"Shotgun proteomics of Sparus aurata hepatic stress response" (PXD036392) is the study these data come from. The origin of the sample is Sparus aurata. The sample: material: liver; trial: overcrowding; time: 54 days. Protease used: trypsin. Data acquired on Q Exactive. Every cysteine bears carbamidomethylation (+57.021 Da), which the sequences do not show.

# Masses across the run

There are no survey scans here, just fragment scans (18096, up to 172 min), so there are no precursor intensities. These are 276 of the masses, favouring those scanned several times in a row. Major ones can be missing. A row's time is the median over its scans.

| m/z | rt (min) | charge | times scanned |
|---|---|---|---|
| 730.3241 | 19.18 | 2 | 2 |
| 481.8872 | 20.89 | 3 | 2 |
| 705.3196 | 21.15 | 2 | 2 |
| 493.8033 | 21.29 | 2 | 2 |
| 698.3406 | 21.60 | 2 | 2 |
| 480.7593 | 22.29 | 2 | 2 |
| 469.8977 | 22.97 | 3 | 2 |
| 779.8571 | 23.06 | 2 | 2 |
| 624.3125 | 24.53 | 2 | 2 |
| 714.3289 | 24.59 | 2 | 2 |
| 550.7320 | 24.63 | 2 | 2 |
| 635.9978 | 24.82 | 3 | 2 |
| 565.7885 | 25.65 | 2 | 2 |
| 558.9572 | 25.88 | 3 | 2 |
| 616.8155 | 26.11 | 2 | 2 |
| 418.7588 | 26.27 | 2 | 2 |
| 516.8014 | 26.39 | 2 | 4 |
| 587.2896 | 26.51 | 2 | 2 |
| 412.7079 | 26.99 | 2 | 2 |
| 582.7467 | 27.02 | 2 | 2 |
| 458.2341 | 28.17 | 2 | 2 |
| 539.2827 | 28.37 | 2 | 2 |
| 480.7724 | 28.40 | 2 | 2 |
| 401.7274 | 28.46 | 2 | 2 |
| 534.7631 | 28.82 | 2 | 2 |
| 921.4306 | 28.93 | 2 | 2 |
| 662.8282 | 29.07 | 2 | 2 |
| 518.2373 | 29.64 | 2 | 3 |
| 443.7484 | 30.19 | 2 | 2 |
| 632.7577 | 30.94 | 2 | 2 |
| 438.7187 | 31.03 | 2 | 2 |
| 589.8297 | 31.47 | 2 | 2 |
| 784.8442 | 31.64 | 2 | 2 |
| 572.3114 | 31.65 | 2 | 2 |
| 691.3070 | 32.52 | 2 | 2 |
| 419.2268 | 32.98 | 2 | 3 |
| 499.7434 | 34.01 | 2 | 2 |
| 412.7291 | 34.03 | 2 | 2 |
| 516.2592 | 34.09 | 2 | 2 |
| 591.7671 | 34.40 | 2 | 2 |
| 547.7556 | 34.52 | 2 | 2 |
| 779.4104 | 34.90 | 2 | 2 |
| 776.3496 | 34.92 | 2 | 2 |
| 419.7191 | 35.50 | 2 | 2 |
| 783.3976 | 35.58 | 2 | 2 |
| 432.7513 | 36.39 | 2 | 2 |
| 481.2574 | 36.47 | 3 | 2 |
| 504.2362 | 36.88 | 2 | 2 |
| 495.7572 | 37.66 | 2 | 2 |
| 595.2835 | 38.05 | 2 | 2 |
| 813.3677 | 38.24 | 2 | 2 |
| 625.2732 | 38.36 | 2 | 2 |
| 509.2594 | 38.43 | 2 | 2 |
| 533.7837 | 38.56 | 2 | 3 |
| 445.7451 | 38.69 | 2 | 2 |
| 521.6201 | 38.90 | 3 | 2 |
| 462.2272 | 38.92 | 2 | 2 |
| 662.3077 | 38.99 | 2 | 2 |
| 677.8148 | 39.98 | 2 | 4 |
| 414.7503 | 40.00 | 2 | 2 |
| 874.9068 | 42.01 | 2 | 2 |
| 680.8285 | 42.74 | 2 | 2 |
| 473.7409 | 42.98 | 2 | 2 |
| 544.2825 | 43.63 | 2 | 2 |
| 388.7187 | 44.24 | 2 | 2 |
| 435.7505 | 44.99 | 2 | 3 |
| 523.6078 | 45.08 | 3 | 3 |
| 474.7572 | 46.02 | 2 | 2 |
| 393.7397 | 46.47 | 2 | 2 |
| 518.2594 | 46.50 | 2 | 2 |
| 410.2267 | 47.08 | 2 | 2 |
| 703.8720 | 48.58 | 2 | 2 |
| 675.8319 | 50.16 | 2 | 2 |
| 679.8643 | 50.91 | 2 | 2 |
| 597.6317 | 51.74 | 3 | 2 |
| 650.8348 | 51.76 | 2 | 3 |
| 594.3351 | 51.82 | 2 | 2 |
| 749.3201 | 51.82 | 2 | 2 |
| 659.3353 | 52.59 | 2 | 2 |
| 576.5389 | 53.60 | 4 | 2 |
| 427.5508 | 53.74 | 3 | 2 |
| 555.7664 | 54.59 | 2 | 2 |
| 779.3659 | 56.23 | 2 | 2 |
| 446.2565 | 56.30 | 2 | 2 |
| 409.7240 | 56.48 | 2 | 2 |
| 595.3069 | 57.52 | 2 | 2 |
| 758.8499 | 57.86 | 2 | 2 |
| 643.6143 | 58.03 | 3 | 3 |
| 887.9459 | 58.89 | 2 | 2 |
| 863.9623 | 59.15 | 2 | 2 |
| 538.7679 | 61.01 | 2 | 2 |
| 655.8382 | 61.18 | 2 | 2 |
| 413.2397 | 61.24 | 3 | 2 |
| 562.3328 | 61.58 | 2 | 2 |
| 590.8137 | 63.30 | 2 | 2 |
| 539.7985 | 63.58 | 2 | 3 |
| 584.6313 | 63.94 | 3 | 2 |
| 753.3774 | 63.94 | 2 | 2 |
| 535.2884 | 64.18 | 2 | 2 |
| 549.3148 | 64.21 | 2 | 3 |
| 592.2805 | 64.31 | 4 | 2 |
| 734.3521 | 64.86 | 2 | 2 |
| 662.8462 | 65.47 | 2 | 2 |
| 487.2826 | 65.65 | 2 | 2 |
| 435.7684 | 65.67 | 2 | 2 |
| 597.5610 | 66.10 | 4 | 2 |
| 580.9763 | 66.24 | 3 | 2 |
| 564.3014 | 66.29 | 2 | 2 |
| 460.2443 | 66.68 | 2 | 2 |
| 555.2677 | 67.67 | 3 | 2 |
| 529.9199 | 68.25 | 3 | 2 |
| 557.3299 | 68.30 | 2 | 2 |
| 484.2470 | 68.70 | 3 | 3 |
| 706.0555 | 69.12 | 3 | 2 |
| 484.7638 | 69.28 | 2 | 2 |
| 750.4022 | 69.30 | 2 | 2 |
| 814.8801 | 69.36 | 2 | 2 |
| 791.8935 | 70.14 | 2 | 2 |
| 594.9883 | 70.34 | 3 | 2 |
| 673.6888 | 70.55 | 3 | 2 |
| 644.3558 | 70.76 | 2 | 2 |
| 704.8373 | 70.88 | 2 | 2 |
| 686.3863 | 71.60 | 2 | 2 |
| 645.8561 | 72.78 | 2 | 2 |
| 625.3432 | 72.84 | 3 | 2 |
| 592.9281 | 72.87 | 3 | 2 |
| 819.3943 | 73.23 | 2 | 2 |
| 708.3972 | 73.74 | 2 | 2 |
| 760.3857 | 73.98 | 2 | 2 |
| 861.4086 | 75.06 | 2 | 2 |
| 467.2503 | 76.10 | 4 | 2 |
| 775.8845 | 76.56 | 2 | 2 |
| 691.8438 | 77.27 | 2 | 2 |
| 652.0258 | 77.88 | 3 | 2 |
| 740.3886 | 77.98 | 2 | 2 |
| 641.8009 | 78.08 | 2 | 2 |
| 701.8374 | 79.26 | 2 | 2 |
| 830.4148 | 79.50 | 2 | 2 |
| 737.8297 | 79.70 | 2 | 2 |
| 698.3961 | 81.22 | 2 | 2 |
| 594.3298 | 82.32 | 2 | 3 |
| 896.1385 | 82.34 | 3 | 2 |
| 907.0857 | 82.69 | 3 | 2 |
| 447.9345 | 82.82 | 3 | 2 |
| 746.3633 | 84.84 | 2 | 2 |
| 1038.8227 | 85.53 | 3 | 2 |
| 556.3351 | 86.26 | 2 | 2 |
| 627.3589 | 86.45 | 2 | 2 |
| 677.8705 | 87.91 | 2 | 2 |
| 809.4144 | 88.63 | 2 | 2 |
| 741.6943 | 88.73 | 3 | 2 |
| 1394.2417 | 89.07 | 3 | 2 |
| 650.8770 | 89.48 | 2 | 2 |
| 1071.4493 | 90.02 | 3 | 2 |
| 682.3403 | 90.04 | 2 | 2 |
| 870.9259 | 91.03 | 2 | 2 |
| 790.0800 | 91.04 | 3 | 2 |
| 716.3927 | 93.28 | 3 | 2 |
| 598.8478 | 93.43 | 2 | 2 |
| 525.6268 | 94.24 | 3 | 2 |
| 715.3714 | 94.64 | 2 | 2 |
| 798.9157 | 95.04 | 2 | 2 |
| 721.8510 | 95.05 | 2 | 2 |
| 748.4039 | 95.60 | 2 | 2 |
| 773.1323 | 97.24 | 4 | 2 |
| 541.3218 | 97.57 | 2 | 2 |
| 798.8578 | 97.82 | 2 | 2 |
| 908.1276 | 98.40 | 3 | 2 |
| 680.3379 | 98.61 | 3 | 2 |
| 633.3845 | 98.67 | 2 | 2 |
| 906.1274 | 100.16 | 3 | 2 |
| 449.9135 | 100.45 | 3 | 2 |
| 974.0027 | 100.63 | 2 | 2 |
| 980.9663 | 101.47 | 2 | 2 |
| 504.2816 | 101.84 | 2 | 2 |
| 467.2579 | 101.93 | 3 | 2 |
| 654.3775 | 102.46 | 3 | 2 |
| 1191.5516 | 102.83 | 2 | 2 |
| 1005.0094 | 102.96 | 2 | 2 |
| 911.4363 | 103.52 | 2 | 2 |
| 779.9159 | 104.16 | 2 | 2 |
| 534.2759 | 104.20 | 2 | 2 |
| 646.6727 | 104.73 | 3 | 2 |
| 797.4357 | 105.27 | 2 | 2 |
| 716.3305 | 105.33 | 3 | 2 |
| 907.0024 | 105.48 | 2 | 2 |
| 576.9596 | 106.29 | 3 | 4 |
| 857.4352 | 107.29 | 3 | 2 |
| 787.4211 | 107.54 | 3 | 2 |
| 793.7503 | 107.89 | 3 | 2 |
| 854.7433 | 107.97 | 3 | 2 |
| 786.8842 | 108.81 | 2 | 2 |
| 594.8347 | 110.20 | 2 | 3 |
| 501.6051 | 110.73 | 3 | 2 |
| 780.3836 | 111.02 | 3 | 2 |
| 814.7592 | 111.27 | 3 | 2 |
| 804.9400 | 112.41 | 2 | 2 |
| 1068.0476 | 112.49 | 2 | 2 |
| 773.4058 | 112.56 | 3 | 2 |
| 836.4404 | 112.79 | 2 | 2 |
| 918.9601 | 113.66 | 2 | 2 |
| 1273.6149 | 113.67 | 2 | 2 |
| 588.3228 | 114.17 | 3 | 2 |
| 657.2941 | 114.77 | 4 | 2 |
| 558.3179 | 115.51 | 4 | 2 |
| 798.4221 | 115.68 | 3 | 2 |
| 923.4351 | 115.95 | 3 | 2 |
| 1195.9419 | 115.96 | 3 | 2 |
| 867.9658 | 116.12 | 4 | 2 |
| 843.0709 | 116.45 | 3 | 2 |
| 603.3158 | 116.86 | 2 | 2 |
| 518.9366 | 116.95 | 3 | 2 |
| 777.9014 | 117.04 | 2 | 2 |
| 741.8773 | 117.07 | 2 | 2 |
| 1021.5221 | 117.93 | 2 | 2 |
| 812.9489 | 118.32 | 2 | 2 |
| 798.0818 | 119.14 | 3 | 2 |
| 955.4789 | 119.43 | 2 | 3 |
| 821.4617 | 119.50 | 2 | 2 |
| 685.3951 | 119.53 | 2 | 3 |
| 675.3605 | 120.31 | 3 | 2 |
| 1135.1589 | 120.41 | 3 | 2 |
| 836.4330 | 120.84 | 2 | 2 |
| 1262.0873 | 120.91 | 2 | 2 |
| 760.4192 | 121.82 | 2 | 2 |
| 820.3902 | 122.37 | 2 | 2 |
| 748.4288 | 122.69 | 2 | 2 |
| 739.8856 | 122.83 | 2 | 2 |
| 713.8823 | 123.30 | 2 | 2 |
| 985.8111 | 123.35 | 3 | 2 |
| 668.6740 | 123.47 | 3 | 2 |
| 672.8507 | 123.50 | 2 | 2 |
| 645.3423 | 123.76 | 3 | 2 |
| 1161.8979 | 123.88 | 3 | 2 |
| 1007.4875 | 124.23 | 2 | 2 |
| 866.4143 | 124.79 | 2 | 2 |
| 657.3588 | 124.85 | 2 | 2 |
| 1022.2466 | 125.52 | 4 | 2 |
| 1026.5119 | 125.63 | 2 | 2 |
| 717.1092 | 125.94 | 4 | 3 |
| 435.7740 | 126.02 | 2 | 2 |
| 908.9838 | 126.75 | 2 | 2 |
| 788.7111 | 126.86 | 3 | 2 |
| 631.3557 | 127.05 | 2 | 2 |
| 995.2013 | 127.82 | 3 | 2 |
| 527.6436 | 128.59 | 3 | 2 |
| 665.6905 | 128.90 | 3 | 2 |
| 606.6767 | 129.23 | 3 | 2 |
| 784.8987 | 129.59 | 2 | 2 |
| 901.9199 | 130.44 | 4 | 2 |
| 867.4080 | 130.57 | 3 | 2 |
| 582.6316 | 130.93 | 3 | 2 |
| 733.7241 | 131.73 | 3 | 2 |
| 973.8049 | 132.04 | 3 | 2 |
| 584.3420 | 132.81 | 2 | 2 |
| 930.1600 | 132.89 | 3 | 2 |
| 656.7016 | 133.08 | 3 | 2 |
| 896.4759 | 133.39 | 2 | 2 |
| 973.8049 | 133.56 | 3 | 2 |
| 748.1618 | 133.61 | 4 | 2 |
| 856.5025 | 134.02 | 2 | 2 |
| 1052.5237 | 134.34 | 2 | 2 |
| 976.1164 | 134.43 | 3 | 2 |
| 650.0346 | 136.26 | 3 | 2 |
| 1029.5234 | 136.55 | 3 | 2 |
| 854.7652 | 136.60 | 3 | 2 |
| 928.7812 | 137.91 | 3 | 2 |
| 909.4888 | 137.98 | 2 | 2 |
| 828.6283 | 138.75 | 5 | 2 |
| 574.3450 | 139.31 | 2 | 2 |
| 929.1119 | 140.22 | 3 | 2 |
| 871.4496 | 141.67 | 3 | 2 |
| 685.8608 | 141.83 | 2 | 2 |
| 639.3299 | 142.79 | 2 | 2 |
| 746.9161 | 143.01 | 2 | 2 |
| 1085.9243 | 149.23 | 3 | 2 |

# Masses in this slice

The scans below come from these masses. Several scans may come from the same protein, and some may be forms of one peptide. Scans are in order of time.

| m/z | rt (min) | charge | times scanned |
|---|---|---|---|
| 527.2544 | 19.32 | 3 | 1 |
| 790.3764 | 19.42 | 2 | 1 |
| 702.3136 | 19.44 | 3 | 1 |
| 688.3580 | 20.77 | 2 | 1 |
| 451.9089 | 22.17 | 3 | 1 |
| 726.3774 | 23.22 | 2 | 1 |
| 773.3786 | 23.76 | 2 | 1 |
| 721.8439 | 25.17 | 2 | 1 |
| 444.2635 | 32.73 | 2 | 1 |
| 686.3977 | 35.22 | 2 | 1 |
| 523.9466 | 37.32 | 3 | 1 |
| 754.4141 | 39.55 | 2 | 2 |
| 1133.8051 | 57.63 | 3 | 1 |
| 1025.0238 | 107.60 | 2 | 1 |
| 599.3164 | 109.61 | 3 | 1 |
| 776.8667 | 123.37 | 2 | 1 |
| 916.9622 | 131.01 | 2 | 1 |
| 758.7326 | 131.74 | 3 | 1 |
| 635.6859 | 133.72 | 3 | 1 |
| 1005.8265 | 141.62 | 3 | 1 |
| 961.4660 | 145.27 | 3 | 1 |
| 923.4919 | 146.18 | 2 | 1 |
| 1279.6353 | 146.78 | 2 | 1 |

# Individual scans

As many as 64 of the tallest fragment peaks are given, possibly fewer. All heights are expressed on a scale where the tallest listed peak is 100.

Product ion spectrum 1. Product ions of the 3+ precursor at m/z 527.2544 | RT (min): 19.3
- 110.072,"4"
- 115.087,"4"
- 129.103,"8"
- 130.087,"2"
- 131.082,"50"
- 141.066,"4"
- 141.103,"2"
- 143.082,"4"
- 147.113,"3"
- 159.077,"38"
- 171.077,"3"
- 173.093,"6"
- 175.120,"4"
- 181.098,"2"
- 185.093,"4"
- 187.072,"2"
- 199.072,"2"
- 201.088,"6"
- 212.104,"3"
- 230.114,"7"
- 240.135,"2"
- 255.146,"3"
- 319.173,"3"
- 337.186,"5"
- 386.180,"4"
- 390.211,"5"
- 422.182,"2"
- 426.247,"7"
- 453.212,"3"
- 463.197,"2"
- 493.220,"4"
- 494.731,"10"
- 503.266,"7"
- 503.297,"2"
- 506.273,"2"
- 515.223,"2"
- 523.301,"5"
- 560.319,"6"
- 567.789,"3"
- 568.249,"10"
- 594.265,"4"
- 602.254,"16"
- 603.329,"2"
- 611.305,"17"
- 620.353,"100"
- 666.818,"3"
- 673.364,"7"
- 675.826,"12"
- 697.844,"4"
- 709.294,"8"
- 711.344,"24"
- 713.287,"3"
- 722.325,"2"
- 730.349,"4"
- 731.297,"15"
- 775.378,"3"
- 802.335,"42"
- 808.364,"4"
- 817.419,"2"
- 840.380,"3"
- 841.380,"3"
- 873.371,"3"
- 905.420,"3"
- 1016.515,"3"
Peak identities: 175.120 (y1 +R), 426.247 (y4 +PGP), 523.301 (y5 +P), 620.353 (y6 +P), 503.266 (y10^2), 567.789 (y11^2 +E), 611.305 (y12^2 +S), 675.826 (y13^2 +E), 711.344 (y14^2 +A), 159.077 (b2 +SA), 230.114 (b3 +A), 255.146 (y2-17), 506.273 (y5-17), 603.329 (y6-17), 666.818 (y13-18^2), 141.066 (b2-18), 212.104 (b3-18), 131.082 (a2), 115.087 (int AA-28), 143.082 (int AA), 173.093 (int AE-28), 187.072 (int EG), 201.088 (int AE), 386.180 (int GGRD)
Suggested sequence: SAAESEGGRDPPPGPR - very high, 99%
From: Ubiquitin carboxyl-terminal hydrolase (USP5, A0A671YHY2)

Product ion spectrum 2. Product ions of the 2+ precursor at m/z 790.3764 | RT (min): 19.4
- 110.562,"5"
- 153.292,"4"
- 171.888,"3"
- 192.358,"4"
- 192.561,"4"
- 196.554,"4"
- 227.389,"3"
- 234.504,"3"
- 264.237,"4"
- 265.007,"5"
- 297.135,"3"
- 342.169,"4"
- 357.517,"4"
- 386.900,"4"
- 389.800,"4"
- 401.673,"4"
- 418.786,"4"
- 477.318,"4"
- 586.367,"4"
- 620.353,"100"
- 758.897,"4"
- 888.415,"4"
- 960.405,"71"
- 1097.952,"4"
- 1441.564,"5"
Peak identities: 620.353 (y6), 960.405 (b10)
Suggested sequence: SAAESEGGRDPPPGPR - low, 60%; or anything else - low, 40%
From: Ubiquitin carboxyl-terminal hydrolase (USP5, A0A671YHY2), if the peptide is right

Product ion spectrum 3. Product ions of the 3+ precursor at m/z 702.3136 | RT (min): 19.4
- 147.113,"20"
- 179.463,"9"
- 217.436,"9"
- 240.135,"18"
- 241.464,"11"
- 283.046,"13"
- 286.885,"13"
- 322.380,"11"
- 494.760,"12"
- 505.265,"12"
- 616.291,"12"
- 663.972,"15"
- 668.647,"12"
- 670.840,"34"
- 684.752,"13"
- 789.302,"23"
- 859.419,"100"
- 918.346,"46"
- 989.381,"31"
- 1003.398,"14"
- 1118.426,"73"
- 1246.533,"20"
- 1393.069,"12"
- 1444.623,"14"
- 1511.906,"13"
Peak identities: 147.113 (y1 +K), 505.265 (y5), 859.419 (y8 +PEQ), 663.972 (y18^3), 789.302 (b7), 918.346 (b8 +E), 989.381 (b9 +A), 1118.426 (b10 +E), 1246.533 (b11 +K), 616.291 (y6-17)
Suggested sequence: N[Deamidated]GDRSEEEAEKPEQSAAEK - high, 85%; or anything else - very low, 15%
From: GrpE protein homolog (GRPEL1, A0A671XTE9)

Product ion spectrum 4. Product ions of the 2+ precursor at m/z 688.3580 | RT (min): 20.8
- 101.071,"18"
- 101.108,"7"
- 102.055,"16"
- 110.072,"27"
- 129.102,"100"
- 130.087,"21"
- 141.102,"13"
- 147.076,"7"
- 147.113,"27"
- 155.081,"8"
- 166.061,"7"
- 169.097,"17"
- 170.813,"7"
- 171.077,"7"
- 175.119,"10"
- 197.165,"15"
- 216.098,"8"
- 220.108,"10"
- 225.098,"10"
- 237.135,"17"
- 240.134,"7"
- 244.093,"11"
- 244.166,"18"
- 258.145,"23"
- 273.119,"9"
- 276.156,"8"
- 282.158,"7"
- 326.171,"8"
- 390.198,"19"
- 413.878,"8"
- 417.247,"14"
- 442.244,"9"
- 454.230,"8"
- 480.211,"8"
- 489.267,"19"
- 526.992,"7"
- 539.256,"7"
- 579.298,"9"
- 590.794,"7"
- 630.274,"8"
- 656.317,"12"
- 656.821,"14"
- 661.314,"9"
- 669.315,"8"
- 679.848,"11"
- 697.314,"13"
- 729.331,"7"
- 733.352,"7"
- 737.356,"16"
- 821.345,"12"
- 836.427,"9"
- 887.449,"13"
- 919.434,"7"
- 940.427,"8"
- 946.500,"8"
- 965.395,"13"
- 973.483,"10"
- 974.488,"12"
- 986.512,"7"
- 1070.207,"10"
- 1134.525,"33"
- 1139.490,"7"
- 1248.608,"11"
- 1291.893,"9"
Peak identities: 147.113 (y1 +K), 276.156 (y2 +E), 390.198 (y3 +N), 489.267 (y4 +V), 919.434 (y8), 539.256 (y10^2 +GT), 1134.525 (y11 +G), 887.449 (b9), 986.512 (b10 +V), 129.102 (y1-18), 130.087 (y1-17), 258.145 (y2-18), 101.108 (a1), 679.848 (p-17^2), 216.098 (int GGT), 102.055 (immonium E)
Suggested sequence: KIGGTSDVEVNEK - very high, 99%
From: 60 kDa heat shock protein, mitochondrial (HSPD1, A0A671YK64)

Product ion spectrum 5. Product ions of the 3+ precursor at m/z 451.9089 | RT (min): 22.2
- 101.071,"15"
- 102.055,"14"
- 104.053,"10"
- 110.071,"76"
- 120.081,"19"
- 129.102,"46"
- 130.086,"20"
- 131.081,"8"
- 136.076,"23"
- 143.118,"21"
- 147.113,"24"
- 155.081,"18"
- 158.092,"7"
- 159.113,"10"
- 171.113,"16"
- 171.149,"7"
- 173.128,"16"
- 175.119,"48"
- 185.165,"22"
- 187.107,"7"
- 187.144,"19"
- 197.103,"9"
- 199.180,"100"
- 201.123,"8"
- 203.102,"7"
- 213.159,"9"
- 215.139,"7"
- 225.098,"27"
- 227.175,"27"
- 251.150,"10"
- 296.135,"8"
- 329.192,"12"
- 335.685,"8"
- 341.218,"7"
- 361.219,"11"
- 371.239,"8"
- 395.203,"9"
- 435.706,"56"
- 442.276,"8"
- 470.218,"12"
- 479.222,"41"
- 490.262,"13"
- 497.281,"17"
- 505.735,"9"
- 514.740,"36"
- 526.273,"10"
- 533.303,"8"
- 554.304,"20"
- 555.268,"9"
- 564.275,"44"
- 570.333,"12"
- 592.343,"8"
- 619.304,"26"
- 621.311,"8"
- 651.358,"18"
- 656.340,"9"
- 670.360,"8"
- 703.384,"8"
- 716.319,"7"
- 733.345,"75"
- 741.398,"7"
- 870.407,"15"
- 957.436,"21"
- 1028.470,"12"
Peak identities: 175.119 (y1 +R), 361.219 (y3 +SV), 490.262 (y4 +E), 619.304 (y5 +E), 733.345 (y6 +N), 870.407 (y7 +H), 435.706 (y7^2), 957.436 (y8 +S), 479.222 (y8^2), 1028.470 (y9 +A), 514.740 (y9^2), 564.275 (y10^2 +V), 227.175 (b2 +II), 158.092 (y1-17), 716.319 (y6-17), 470.218 (y8-18^2), 505.735 (y9-18^2), 555.268 (y10-18^2), 199.180 (a2), 143.118 (int VA-28), 159.113 (int SV-28), 171.113 (int VA), 185.165 (int IV-28), 187.107 (int SV), 197.103 (int SH-28), 213.159 (int IV), 225.098 (int SH), 296.135 (int ASH), 395.203 (int VASH), 102.055 (immonium E), 110.071 (immonium H)
Suggested sequence: IIVASHNEESVR - very high, 99%
From: Proline dehydrogenase (PRODH2, A0A671YGP0)

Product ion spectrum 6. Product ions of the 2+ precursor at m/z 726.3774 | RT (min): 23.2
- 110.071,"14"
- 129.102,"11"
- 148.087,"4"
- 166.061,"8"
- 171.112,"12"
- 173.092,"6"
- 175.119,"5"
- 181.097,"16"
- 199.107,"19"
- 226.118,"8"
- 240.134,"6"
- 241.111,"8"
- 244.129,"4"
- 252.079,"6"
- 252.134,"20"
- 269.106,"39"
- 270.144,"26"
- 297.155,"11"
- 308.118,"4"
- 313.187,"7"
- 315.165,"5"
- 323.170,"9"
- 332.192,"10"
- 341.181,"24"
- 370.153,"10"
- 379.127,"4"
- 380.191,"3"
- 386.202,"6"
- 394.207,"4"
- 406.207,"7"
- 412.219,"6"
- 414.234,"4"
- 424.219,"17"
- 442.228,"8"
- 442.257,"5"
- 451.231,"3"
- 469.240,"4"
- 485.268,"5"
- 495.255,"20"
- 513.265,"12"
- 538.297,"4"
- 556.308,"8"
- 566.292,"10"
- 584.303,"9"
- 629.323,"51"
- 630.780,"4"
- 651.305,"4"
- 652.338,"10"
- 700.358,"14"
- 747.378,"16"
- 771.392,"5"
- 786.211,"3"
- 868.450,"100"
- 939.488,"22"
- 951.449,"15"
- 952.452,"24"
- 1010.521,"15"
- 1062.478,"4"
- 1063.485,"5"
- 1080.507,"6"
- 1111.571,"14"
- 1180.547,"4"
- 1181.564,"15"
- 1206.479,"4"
Peak identities: 332.192 (y4), 629.323 (y7 +PAE), 700.358 (y8 +A), 771.392 (y9 +A), 386.202 (y9^2), 868.450 (y10 +P), 939.488 (y11 +A), 1010.521 (y12 +A), 1111.571 (y13 +T), 199.107 (b2 +PT), 270.144 (b3 +A), 341.181 (b4 +A), 442.228 (b5 +T), 513.265 (b6 +A), 584.303 (b7 +A), 129.102 (y1-18), 315.165 (y4-17), 181.097 (b2-18), 252.134 (b3-18), 323.170 (b4-18), 424.219 (b5-18), 495.255 (b6-18), 566.292 (b7-18), 171.112 (a2), 313.187 (a4), 414.234 (a5), 485.268 (a6), 556.308 (a7), 173.092 (int TA), 226.118 (int TAA-18), 240.134 (int AAP), 244.129 (int TAA)
Suggested sequence: PTAATAAPAAPAEGGAK - high, 90%

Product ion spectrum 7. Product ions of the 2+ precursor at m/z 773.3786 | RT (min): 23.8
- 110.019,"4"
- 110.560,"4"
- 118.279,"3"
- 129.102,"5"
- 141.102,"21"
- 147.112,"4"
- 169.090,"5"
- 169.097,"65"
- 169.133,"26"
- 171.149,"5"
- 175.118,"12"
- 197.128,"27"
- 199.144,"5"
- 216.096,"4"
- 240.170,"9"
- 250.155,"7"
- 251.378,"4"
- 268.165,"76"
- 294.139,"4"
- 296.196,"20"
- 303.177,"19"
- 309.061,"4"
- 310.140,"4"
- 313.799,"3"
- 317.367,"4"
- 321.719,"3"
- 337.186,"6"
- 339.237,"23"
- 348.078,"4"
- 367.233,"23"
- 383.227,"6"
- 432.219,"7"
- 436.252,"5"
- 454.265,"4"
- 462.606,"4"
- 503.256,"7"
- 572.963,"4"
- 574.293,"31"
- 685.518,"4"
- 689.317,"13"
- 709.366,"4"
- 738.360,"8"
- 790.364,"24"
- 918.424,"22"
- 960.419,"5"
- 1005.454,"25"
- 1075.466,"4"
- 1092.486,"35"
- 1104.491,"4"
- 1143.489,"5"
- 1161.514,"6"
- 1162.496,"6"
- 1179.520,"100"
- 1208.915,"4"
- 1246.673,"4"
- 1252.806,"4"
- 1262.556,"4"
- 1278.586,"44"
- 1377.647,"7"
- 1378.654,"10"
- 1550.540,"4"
Peak identities: 175.118 (y1 +R), 303.177 (y2 +Q), 432.219 (y3 +E), 503.256 (y4 +A), 574.293 (y5 +A), 689.317 (y6 +D), 790.364 (y7 +T), 918.424 (y8 +Q), 1005.454 (y9 +S), 1092.486 (y10 +S), 1179.520 (y11 +S), 1278.586 (y12 +V), 1377.647 (y13 +V), 169.097 (b2 +AP), 268.165 (b3 +V), 367.233 (b4 +V), 454.265 (b5 +S), 1075.466 (y10-17), 1161.514 (y11-18), 1162.496 (y11-17), 250.155 (b3-18), 436.252 (b5-18), 141.102 (a2), 240.170 (a3), 339.237 (a4), 169.133 (int PV-28), 171.149 (int VV-28), 197.128 (int PV), 199.144 (int VV), 216.096 (int SQ), 296.196 (int PVV), 383.227 (int PVVS), 1378.654 (y13 isotope)
Suggested sequence: APVVSSSQTDAAEQR - very high, 99%
From: Organic cation transporter-like protein 2 (slc22a18, A0A671VMA1)

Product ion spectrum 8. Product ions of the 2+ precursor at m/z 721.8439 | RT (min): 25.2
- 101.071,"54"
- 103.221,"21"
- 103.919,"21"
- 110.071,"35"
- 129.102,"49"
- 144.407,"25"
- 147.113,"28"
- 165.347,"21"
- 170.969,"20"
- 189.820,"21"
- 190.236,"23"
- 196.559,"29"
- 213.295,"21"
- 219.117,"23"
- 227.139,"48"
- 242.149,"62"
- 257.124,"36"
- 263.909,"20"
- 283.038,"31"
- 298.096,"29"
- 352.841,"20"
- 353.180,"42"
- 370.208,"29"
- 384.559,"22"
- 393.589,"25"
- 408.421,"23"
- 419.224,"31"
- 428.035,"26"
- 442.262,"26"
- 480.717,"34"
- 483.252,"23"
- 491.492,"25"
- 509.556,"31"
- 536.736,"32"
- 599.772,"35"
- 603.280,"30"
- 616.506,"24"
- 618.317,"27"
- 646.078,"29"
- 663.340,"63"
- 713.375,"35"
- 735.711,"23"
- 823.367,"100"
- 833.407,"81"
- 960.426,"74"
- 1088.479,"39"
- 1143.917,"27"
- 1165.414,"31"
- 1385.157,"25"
Peak identities: none
Suggested sequence: unknown

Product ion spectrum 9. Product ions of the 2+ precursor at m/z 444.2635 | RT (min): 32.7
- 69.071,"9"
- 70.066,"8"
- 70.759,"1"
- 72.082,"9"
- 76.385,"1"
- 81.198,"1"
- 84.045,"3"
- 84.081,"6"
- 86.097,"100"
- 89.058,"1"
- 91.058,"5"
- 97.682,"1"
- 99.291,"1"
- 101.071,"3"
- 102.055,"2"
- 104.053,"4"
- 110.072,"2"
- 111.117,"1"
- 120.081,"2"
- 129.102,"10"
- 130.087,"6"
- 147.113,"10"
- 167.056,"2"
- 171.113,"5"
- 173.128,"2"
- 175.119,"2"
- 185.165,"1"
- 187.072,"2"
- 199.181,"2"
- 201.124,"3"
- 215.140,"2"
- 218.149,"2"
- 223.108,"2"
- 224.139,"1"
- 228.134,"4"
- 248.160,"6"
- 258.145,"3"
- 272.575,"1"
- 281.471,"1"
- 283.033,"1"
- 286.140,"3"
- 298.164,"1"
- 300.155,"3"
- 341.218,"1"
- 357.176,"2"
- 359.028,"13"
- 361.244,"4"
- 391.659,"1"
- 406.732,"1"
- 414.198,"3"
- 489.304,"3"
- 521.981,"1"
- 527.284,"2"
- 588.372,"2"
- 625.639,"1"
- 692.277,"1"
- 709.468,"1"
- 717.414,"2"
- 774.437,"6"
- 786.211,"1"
Peak identities: 147.113 (y1 +K), 248.160 (y2 +T), 361.244 (y3 +I), 489.304 (y4 +Q), 588.372 (y5 +V), 717.414 (y6 +E), 774.437 (y7 +G), 171.113 (b2 +IG), 300.155 (b3 +E), 527.284 (b5 +VQ), 129.102 (y1-18), 130.087 (y1-17), 187.072 (int GE), 215.140 (int IT), 228.134 (int VQ), 286.140 (int GEV), 341.218 (int VQI), 357.176 (int EVQ), 414.198 (int GEVQ), 72.082 (immonium V), 84.045 (immonium E-18), 84.081 (immonium K-17), 86.097 (immonium L/I), 101.071 (immonium Q), 102.055 (immonium E)
Suggested sequence: IGEVQITK - very high, 99%
From: 60 kDa heat shock protein, mitochondrial (HSPD1, A0A671YK64)

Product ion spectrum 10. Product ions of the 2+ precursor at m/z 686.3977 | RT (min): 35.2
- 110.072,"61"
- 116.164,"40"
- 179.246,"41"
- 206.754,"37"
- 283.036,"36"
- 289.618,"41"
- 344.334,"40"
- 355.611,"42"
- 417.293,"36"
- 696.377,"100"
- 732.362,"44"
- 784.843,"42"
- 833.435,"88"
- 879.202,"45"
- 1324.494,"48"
Peak identities: 696.377 (y6), 833.435 (y7 +H), 110.072 (immonium H)
Suggested sequence: GGVVLIHGEVVHR - low, 60%; or anything else - low, 40%
From: Phytanoyl-CoA dioxygenase domain-containing protein 1 (PHYHD1, A0A671W6S3), if the peptide is right

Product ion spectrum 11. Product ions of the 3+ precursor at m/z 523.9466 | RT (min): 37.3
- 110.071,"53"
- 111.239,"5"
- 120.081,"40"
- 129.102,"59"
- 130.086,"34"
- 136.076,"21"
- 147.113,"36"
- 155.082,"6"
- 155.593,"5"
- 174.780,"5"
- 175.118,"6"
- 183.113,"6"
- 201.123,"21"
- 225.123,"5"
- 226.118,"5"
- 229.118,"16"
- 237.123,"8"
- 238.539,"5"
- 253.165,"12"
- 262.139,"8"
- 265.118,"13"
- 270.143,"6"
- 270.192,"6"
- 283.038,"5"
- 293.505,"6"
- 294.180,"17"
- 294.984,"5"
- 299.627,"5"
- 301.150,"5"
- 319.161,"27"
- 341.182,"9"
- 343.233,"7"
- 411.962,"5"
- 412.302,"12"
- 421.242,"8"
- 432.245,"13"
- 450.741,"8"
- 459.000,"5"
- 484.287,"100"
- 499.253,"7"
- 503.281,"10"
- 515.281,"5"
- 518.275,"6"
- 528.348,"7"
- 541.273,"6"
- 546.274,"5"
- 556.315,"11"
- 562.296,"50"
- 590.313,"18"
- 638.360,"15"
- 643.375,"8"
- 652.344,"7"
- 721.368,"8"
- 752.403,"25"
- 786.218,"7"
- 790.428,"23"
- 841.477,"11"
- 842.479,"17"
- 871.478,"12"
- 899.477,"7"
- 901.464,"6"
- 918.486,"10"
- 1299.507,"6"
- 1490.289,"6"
Peak identities: 147.113 (y1 +K), 262.139 (y2 +D), 319.161 (y3 +G), 432.245 (y4 +L), 503.281 (y5 +A), 590.313 (y6 +S), 790.428 (y8 +SL), 918.486 (y9 +Q), 721.368 (y14^2), 515.281 (b5), 652.344 (b6 +H), 129.102 (y1-18), 130.086 (y1-17), 301.150 (y3-18), 901.464 (y9-17), 450.741 (y9-18^2), 183.113 (b2-17), 110.071 (immonium H)
Suggested sequence: KADSLHQSLSALGDK - very high, 99%
From: Alanine--tRNA ligase (AARS, A0A671VHR4)

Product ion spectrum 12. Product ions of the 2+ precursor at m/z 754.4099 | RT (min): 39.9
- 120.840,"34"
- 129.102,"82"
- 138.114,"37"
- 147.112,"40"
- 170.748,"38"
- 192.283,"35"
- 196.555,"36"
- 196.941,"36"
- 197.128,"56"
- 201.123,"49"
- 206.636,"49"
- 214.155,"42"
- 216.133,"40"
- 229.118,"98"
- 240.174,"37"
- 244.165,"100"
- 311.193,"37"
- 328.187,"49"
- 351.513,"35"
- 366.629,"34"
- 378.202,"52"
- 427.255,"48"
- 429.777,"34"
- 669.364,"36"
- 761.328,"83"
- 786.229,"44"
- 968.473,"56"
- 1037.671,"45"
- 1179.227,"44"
Peak identities: 147.112 (y1 +K), 968.473 (y8), 229.118 (b2 +EV), 328.187 (b3 +V), 427.255 (b4 +V), 129.102 (y1-18), 201.123 (a2)
Suggested sequence: EVVVIHQDQEALK - high, 90%
From: Isoleucine--tRNA ligase, cytoplasmic (IARS1, A0A671U5C9)

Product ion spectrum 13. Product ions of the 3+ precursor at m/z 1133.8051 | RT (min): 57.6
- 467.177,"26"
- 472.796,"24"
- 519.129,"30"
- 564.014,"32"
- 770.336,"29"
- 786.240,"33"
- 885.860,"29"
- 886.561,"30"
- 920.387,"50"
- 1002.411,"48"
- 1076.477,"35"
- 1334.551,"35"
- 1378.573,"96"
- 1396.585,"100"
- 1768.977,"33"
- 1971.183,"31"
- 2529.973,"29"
Peak identities: 920.387 (y7), 1076.477 (y9 +GV), 1334.551 (y11 +EE), 1002.411 (y18^2), 1396.585 (b12), 467.177 (b4-18), 1378.573 (b12-18), 770.336 (int PREEEE)
Suggested sequence: EPEEPREEEEAAPEGGEEAEEGVEEEEEQK - low, 60%; or anything else - low, 40%
From: Caldesmon 1b (A0A671WYI9), if the peptide is right

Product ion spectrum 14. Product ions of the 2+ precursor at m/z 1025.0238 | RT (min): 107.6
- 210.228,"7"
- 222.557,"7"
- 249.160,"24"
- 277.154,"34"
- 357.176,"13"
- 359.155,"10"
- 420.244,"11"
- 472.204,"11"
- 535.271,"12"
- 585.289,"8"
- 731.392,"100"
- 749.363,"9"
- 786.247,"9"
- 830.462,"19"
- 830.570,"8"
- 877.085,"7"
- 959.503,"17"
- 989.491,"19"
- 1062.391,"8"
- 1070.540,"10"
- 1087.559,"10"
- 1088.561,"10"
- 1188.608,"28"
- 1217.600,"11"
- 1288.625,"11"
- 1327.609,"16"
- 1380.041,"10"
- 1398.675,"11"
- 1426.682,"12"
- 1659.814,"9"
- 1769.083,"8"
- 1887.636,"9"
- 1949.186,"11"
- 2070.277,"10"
Peak identities: 420.244 (y4), 535.271 (y5 +D), 731.392 (y7 +PV), 830.462 (y8 +V), 959.503 (y9 +E), 1087.559 (y10 +Q), 1188.608 (y11 +T), 1659.814 (y15), 277.154 (b2 +LY), 1070.540 (y10-17), 1398.675 (b12-17), 249.160 (a2), 357.176 (int LDQ), 359.155 (int TQE), 472.204 (int LDQD), 585.289 (int PVDSSV), 1088.561 (y10 isotope)
Suggested sequence: LYLDQDLTQEVPVDSSVK - very high, 99%
From: Isoleucine--tRNA ligase, cytoplasmic (IARS1, A0A671U5C9)

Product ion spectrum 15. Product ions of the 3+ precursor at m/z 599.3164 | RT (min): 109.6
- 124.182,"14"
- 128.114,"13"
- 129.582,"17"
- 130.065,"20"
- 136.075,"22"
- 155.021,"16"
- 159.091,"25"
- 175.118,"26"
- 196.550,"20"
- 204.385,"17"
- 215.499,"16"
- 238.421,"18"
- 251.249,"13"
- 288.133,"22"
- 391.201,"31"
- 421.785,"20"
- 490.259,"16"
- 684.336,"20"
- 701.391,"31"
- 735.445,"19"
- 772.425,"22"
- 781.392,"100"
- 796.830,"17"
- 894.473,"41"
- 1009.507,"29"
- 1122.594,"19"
Peak identities: 175.118 (y1 +R), 490.259 (y4 +DSL), 684.336 (y6 +GH), 781.392 (y7 +P), 391.201 (y7^2), 894.473 (y8 +L), 1009.507 (y9 +D), 1122.594 (y10 +I), 288.133 (int TW), 159.091 (immonium W)
Suggested sequence: ATTWTLIDLPGHDSLR - high, 90%
From: Signal recognition particle receptor subunit beta (srprb, A0A671VLV8)

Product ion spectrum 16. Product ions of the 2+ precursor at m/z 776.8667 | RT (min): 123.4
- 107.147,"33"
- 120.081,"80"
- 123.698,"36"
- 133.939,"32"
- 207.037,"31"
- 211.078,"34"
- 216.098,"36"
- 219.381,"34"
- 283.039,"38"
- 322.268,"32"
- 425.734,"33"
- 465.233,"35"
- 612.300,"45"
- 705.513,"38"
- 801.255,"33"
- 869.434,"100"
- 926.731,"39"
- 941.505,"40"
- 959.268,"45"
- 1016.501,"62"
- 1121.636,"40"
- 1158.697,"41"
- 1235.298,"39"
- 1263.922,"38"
Peak identities: 465.233 (y5), 612.300 (y6 +F), 869.434 (y9 +GSL), 1016.501 (y10 +F), 120.081 (immonium F)
Suggested sequence: SSQSFFGSLFGSSSK - high, 90%
From: N-ethylmaleimide-sensitive factor attachment protein, alpha b (NAPA, A0A671XP81)

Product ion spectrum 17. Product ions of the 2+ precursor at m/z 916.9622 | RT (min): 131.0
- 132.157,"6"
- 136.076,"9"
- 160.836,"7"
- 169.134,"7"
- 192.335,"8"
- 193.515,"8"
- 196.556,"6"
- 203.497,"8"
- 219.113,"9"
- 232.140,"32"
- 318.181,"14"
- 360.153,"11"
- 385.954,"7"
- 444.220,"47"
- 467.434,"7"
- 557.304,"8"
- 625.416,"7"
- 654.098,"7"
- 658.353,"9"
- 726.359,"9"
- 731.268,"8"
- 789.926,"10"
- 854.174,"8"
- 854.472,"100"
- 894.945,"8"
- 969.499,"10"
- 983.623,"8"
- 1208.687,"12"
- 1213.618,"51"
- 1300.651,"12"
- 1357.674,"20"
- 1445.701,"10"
Peak identities: 232.140 (y2 +GR), 444.220 (y4 +PD), 557.304 (y5 +L), 658.353 (y6 +T), 854.472 (y8 +PV), 969.499 (y9 +D), 1213.618 (y11 +PF), 1300.651 (y12 +S), 1357.674 (y13 +G), 318.181 (b3 +GIF), 219.113 (int FA), 360.153 (int PFD)
Suggested sequence: GIFASGSPFDPVTLPDGR - very high, 99%
From: Malic enzyme (ME1, A0A671WEK4)

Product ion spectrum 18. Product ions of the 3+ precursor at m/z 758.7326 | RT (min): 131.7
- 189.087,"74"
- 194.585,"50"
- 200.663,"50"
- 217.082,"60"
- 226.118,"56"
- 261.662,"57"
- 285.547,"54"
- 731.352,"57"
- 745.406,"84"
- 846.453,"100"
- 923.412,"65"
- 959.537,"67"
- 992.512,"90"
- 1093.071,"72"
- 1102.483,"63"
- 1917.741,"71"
Peak identities: 745.406 (y7), 846.453 (y8 +T), 959.537 (y9 +L), 217.082 (b2 +SE), 731.352 (b8), 189.087 (a2)
Suggested sequence: SEAALSTALSQNAALTAELADVK - low, 60%; or anything else - low, 40%
From: Lamin B2 (LMNB2, A0A671Y1Y3), if the peptide is right

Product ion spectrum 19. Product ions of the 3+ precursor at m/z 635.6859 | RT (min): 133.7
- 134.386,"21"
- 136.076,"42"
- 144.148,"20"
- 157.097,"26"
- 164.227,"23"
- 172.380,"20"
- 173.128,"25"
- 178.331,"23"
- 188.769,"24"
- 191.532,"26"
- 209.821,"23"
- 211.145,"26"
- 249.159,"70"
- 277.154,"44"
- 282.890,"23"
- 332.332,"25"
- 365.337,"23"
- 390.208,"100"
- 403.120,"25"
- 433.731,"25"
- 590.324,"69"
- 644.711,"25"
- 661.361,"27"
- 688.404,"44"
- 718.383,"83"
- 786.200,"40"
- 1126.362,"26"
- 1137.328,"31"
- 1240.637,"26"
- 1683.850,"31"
Peak identities: 390.208 (y3 +SQR), 590.324 (y5 +TV), 718.383 (y6 +Q), 277.154 (b2 +LY), 688.404 (b7), 249.159 (a2), 136.076 (immonium Y)
Suggested sequence: LYIGLAGLATDVQTVSQR - high, 90%
From: Proteasome subunit beta (PSMB3, A0A671TMQ0)

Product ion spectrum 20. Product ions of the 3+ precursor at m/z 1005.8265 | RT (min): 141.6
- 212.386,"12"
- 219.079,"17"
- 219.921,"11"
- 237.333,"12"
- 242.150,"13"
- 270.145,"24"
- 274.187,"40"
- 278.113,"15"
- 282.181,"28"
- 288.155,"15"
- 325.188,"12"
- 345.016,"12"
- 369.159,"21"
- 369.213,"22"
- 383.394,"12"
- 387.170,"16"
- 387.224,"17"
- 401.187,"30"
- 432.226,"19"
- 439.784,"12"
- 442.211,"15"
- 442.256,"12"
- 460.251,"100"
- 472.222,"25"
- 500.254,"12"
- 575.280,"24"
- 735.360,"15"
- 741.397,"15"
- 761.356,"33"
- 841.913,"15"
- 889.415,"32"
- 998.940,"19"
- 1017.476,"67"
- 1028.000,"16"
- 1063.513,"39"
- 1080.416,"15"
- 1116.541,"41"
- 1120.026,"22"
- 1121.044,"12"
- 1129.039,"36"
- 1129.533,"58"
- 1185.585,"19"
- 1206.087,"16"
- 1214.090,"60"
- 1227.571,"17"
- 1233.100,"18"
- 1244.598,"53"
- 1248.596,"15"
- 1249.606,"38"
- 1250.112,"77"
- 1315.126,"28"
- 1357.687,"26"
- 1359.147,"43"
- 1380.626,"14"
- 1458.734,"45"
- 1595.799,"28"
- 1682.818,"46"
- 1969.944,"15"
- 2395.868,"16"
Peak identities: 274.187 (y2 +VR), 460.251 (y4 +GE), 575.280 (y5 +D), 761.356 (y6 +W), 889.415 (y7 +Q), 1017.476 (y8 +Q), 1116.541 (y9 +V), 1244.598 (y10 +Q), 1357.687 (y11 +L), 1458.734 (y12 +T), 1595.799 (y13 +H), 1682.818 (y14 +S), 841.913 (y14^2), 1028.000 (y18^2), 1063.513 (y19^2 +A), 1129.039 (y20^2 +M), 1185.585 (y21^2 +I), 1214.090 (y22^2 +G), 1249.606 (y23^2 +A), 1315.126 (y24^2 +M), 387.224 (b4), 1227.571 (y10-17), 1120.026 (y20-18^2), 282.181 (b3-18), 369.213 (b4-18), 500.254 (b5-18), 741.397 (b8-18), 1129.533 (b12-18), 219.079 (int SM), 242.150 (int LQ), 270.145 (int SLS-18), 288.155 (int SLS), 1250.112 (y23^2 isotope)
Suggested sequence: VSLSMAGIMAADSVSHTLQVQQWDGEVR - very high, 99%
From: Ubiquitin carboxyl-terminal hydrolase (USP5, A0A671YHY2)

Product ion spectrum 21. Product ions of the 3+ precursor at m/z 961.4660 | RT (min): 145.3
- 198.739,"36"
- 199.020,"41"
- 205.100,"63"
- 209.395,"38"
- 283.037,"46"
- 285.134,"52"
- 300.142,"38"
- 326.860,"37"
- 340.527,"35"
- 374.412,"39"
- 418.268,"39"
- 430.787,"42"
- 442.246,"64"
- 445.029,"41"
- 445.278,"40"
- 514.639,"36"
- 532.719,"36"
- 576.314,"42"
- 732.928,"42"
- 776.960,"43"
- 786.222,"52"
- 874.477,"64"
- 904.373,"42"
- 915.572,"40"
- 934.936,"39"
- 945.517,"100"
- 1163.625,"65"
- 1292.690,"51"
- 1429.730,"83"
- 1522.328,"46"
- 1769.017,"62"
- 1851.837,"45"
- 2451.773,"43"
Peak identities: 445.278 (y4), 576.314 (y5 +M), 874.477 (y8 +GQI), 945.517 (y9 +A), 1163.625 (y11 +AF), 1292.690 (y12 +E), 1429.730 (y13 +H)
Suggested sequence: AGLTMNDIDVFEFHEAFAGQIMANLK - high, 90%
From: Trifunctional enzyme subunit beta, mitochondrial (HADHB, A0A671VLM2)

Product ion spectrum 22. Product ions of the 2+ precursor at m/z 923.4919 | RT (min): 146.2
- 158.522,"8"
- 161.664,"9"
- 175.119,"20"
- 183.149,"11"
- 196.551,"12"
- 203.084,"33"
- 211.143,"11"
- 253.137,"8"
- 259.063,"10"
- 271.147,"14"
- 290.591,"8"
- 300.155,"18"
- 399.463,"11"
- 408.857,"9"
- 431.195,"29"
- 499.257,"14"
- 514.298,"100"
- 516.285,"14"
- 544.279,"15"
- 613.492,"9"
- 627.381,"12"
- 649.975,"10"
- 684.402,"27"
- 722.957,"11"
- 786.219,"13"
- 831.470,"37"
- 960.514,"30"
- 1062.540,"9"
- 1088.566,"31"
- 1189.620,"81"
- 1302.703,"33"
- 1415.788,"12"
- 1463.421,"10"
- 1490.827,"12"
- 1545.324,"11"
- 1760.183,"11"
Peak identities: 175.119 (y1 +R), 514.298 (y4 +PIE), 627.381 (y5 +I), 684.402 (y6 +G), 831.470 (y7 +F), 960.514 (y8 +E), 1088.566 (y9 +Q), 1189.620 (y10 +T), 1302.703 (y11 +L), 1415.788 (y12 +L), 203.084 (b2 +MA), 431.195 (b4 +LD), 544.279 (b5 +L), 516.285 (a5), 183.149 (int IP-28), 211.143 (int IP), 300.155 (int ALD)
Suggested sequence: MALDLLTQEFGIPIER - very high, 99%
From: Alanine--tRNA ligase (AARS, A0A671VHR4)

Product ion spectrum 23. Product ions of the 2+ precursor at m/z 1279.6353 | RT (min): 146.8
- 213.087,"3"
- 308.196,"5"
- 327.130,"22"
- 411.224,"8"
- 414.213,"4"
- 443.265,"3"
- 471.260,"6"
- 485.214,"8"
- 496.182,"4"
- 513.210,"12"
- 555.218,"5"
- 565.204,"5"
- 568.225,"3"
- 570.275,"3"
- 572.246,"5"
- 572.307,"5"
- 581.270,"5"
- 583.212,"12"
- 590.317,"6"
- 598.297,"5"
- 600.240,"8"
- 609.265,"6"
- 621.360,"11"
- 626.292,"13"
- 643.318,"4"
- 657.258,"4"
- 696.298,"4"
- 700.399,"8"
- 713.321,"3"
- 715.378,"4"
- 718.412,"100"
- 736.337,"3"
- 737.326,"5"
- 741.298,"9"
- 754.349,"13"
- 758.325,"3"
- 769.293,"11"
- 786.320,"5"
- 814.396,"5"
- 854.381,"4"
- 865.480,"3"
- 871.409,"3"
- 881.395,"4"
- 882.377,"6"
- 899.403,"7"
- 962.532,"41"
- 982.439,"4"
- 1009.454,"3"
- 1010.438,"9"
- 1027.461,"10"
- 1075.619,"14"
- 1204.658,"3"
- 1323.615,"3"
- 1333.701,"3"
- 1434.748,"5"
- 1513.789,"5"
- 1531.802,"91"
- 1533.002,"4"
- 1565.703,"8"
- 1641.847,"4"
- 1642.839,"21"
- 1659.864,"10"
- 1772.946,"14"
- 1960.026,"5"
Peak identities: 411.224 (y3 +YTK), 621.360 (y5 +PL), 718.412 (y6 +P), 865.480 (y7 +F), 962.532 (y8 +P), 1075.619 (y9 +L), 1204.658 (y10 +E), 1333.701 (y11 +E), 1434.748 (y12 +T), 1531.802 (y13 +P), 1659.864 (y14 +Q), 1772.946 (y15 +L), 600.240 (b5), 786.320 (b6 +W), 899.403 (b7 +L), 1027.461 (b8 +Q), 700.399 (y6-18), 1513.789 (y13-18), 1641.847 (y14-18), 1642.839 (y14-17), 583.212 (b5-17), 769.293 (b6-17), 881.395 (b7-18), 882.377 (b7-17), 1009.454 (b8-18), 1010.438 (b8-17), 572.246 (a5), 758.325 (a6), 871.409 (a7), 213.087 (int PD), 308.196 (int PPL), 327.130 (int PDN), 414.213 (int NWL), 471.260 (int PPLY), 513.210 (int PDNW), 570.275 (int PTEEL), 572.307 (int PPLYT), 626.292 (int PDNWL), 715.378 (int PFPPLY), 754.349 (int PDNWLQ)
Suggested sequence: WSPDNWLQPTEELPFPPLYTK - very high, 99%
From: Phytanoyl-CoA dioxygenase domain-containing protein 1 (PHYHD1, A0A671W6S3)

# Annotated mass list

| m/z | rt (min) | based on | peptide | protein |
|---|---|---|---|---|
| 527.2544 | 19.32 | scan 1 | SAAESEGGRDPPPGPR | USP5 |
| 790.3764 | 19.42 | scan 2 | SAAESEGGRDPPPGPR (uncertain) | USP5, if the peptide is right |
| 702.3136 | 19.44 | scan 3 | N[Deamidated]GDRSEEEAEKPEQSAAEK | GRPEL1 |
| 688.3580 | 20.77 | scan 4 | KIGGTSDVEVNEK | HSPD1 |
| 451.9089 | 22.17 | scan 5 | IIVASHNEESVR | PRODH2 |
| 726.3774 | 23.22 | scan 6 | PTAATAAPAAPAEGGAK | - |
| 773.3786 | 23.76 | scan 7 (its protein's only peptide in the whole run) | APVVSSSQTDAAEQR | slc22a18 (rests on one peptide) |
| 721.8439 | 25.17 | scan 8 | unlabelled | - |
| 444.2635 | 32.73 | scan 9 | IGEVQITK | HSPD1 |
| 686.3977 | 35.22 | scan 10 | GGVVLIHGEVVHR (uncertain) | PHYHD1, if the peptide is right |
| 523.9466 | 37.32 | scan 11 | KADSLHQSLSALGDK | AARS |
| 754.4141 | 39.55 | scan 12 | EVVVIHQDQEALK | IARS1 |
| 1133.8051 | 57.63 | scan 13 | EPEEPREEEEAAPEGGEEAEEGVEEEEEQK (uncertain) | Caldesmon 1b (A0A671WYI9), if the peptide is right |
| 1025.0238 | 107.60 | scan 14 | LYLDQDLTQEVPVDSSVK | IARS1 |
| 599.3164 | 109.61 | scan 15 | ATTWTLIDLPGHDSLR | srprb |
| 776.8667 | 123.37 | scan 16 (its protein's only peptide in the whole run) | SSQSFFGSLFGSSSK | NAPA (rests on one peptide) |
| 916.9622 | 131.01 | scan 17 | GIFASGSPFDPVTLPDGR | ME1 |
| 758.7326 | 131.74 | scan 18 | SEAALSTALSQNAALTAELADVK (uncertain) | LMNB2, if the peptide is right |
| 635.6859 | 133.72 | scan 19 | LYIGLAGLATDVQTVSQR | PSMB3 |
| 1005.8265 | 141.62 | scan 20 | VSLSMAGIMAADSVSHTLQVQQWDGEVR | USP5 |
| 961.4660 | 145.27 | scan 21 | AGLTMNDIDVFEFHEAFAGQIMANLK | HADHB |
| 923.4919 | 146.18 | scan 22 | MALDLLTQEFGIPIER | AARS |
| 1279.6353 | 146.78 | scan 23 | WSPDNWLQPTEELPFPPLYTK | PHYHD1 |

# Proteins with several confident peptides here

- Scans 1 and 20: 2 peptides of Ubiquitin carboxyl-terminal hydrolase (USP5, A0A671YHY2). These scans cover residues 144-171 and 772-787 of its 852 residues. Scan 2 may belong here too.
- Scans 4 and 9: 2 peptides of 60 kDa heat shock protein, mitochondrial (HSPD1, A0A671YK64). These scans cover residues 345-352 and 405-417 of its 579 residues.
- Scans 11 and 22: 2 peptides of Alanine--tRNA ligase (AARS, A0A671VHR4). These scans cover residues 125-140 and 774-788 of its 974 residues.
- Scans 12 and 14: 2 peptides of Isoleucine--tRNA ligase, cytoplasmic (IARS1, A0A671U5C9). These scans cover residues 875-887 and 1259-1276 of its 1294 residues.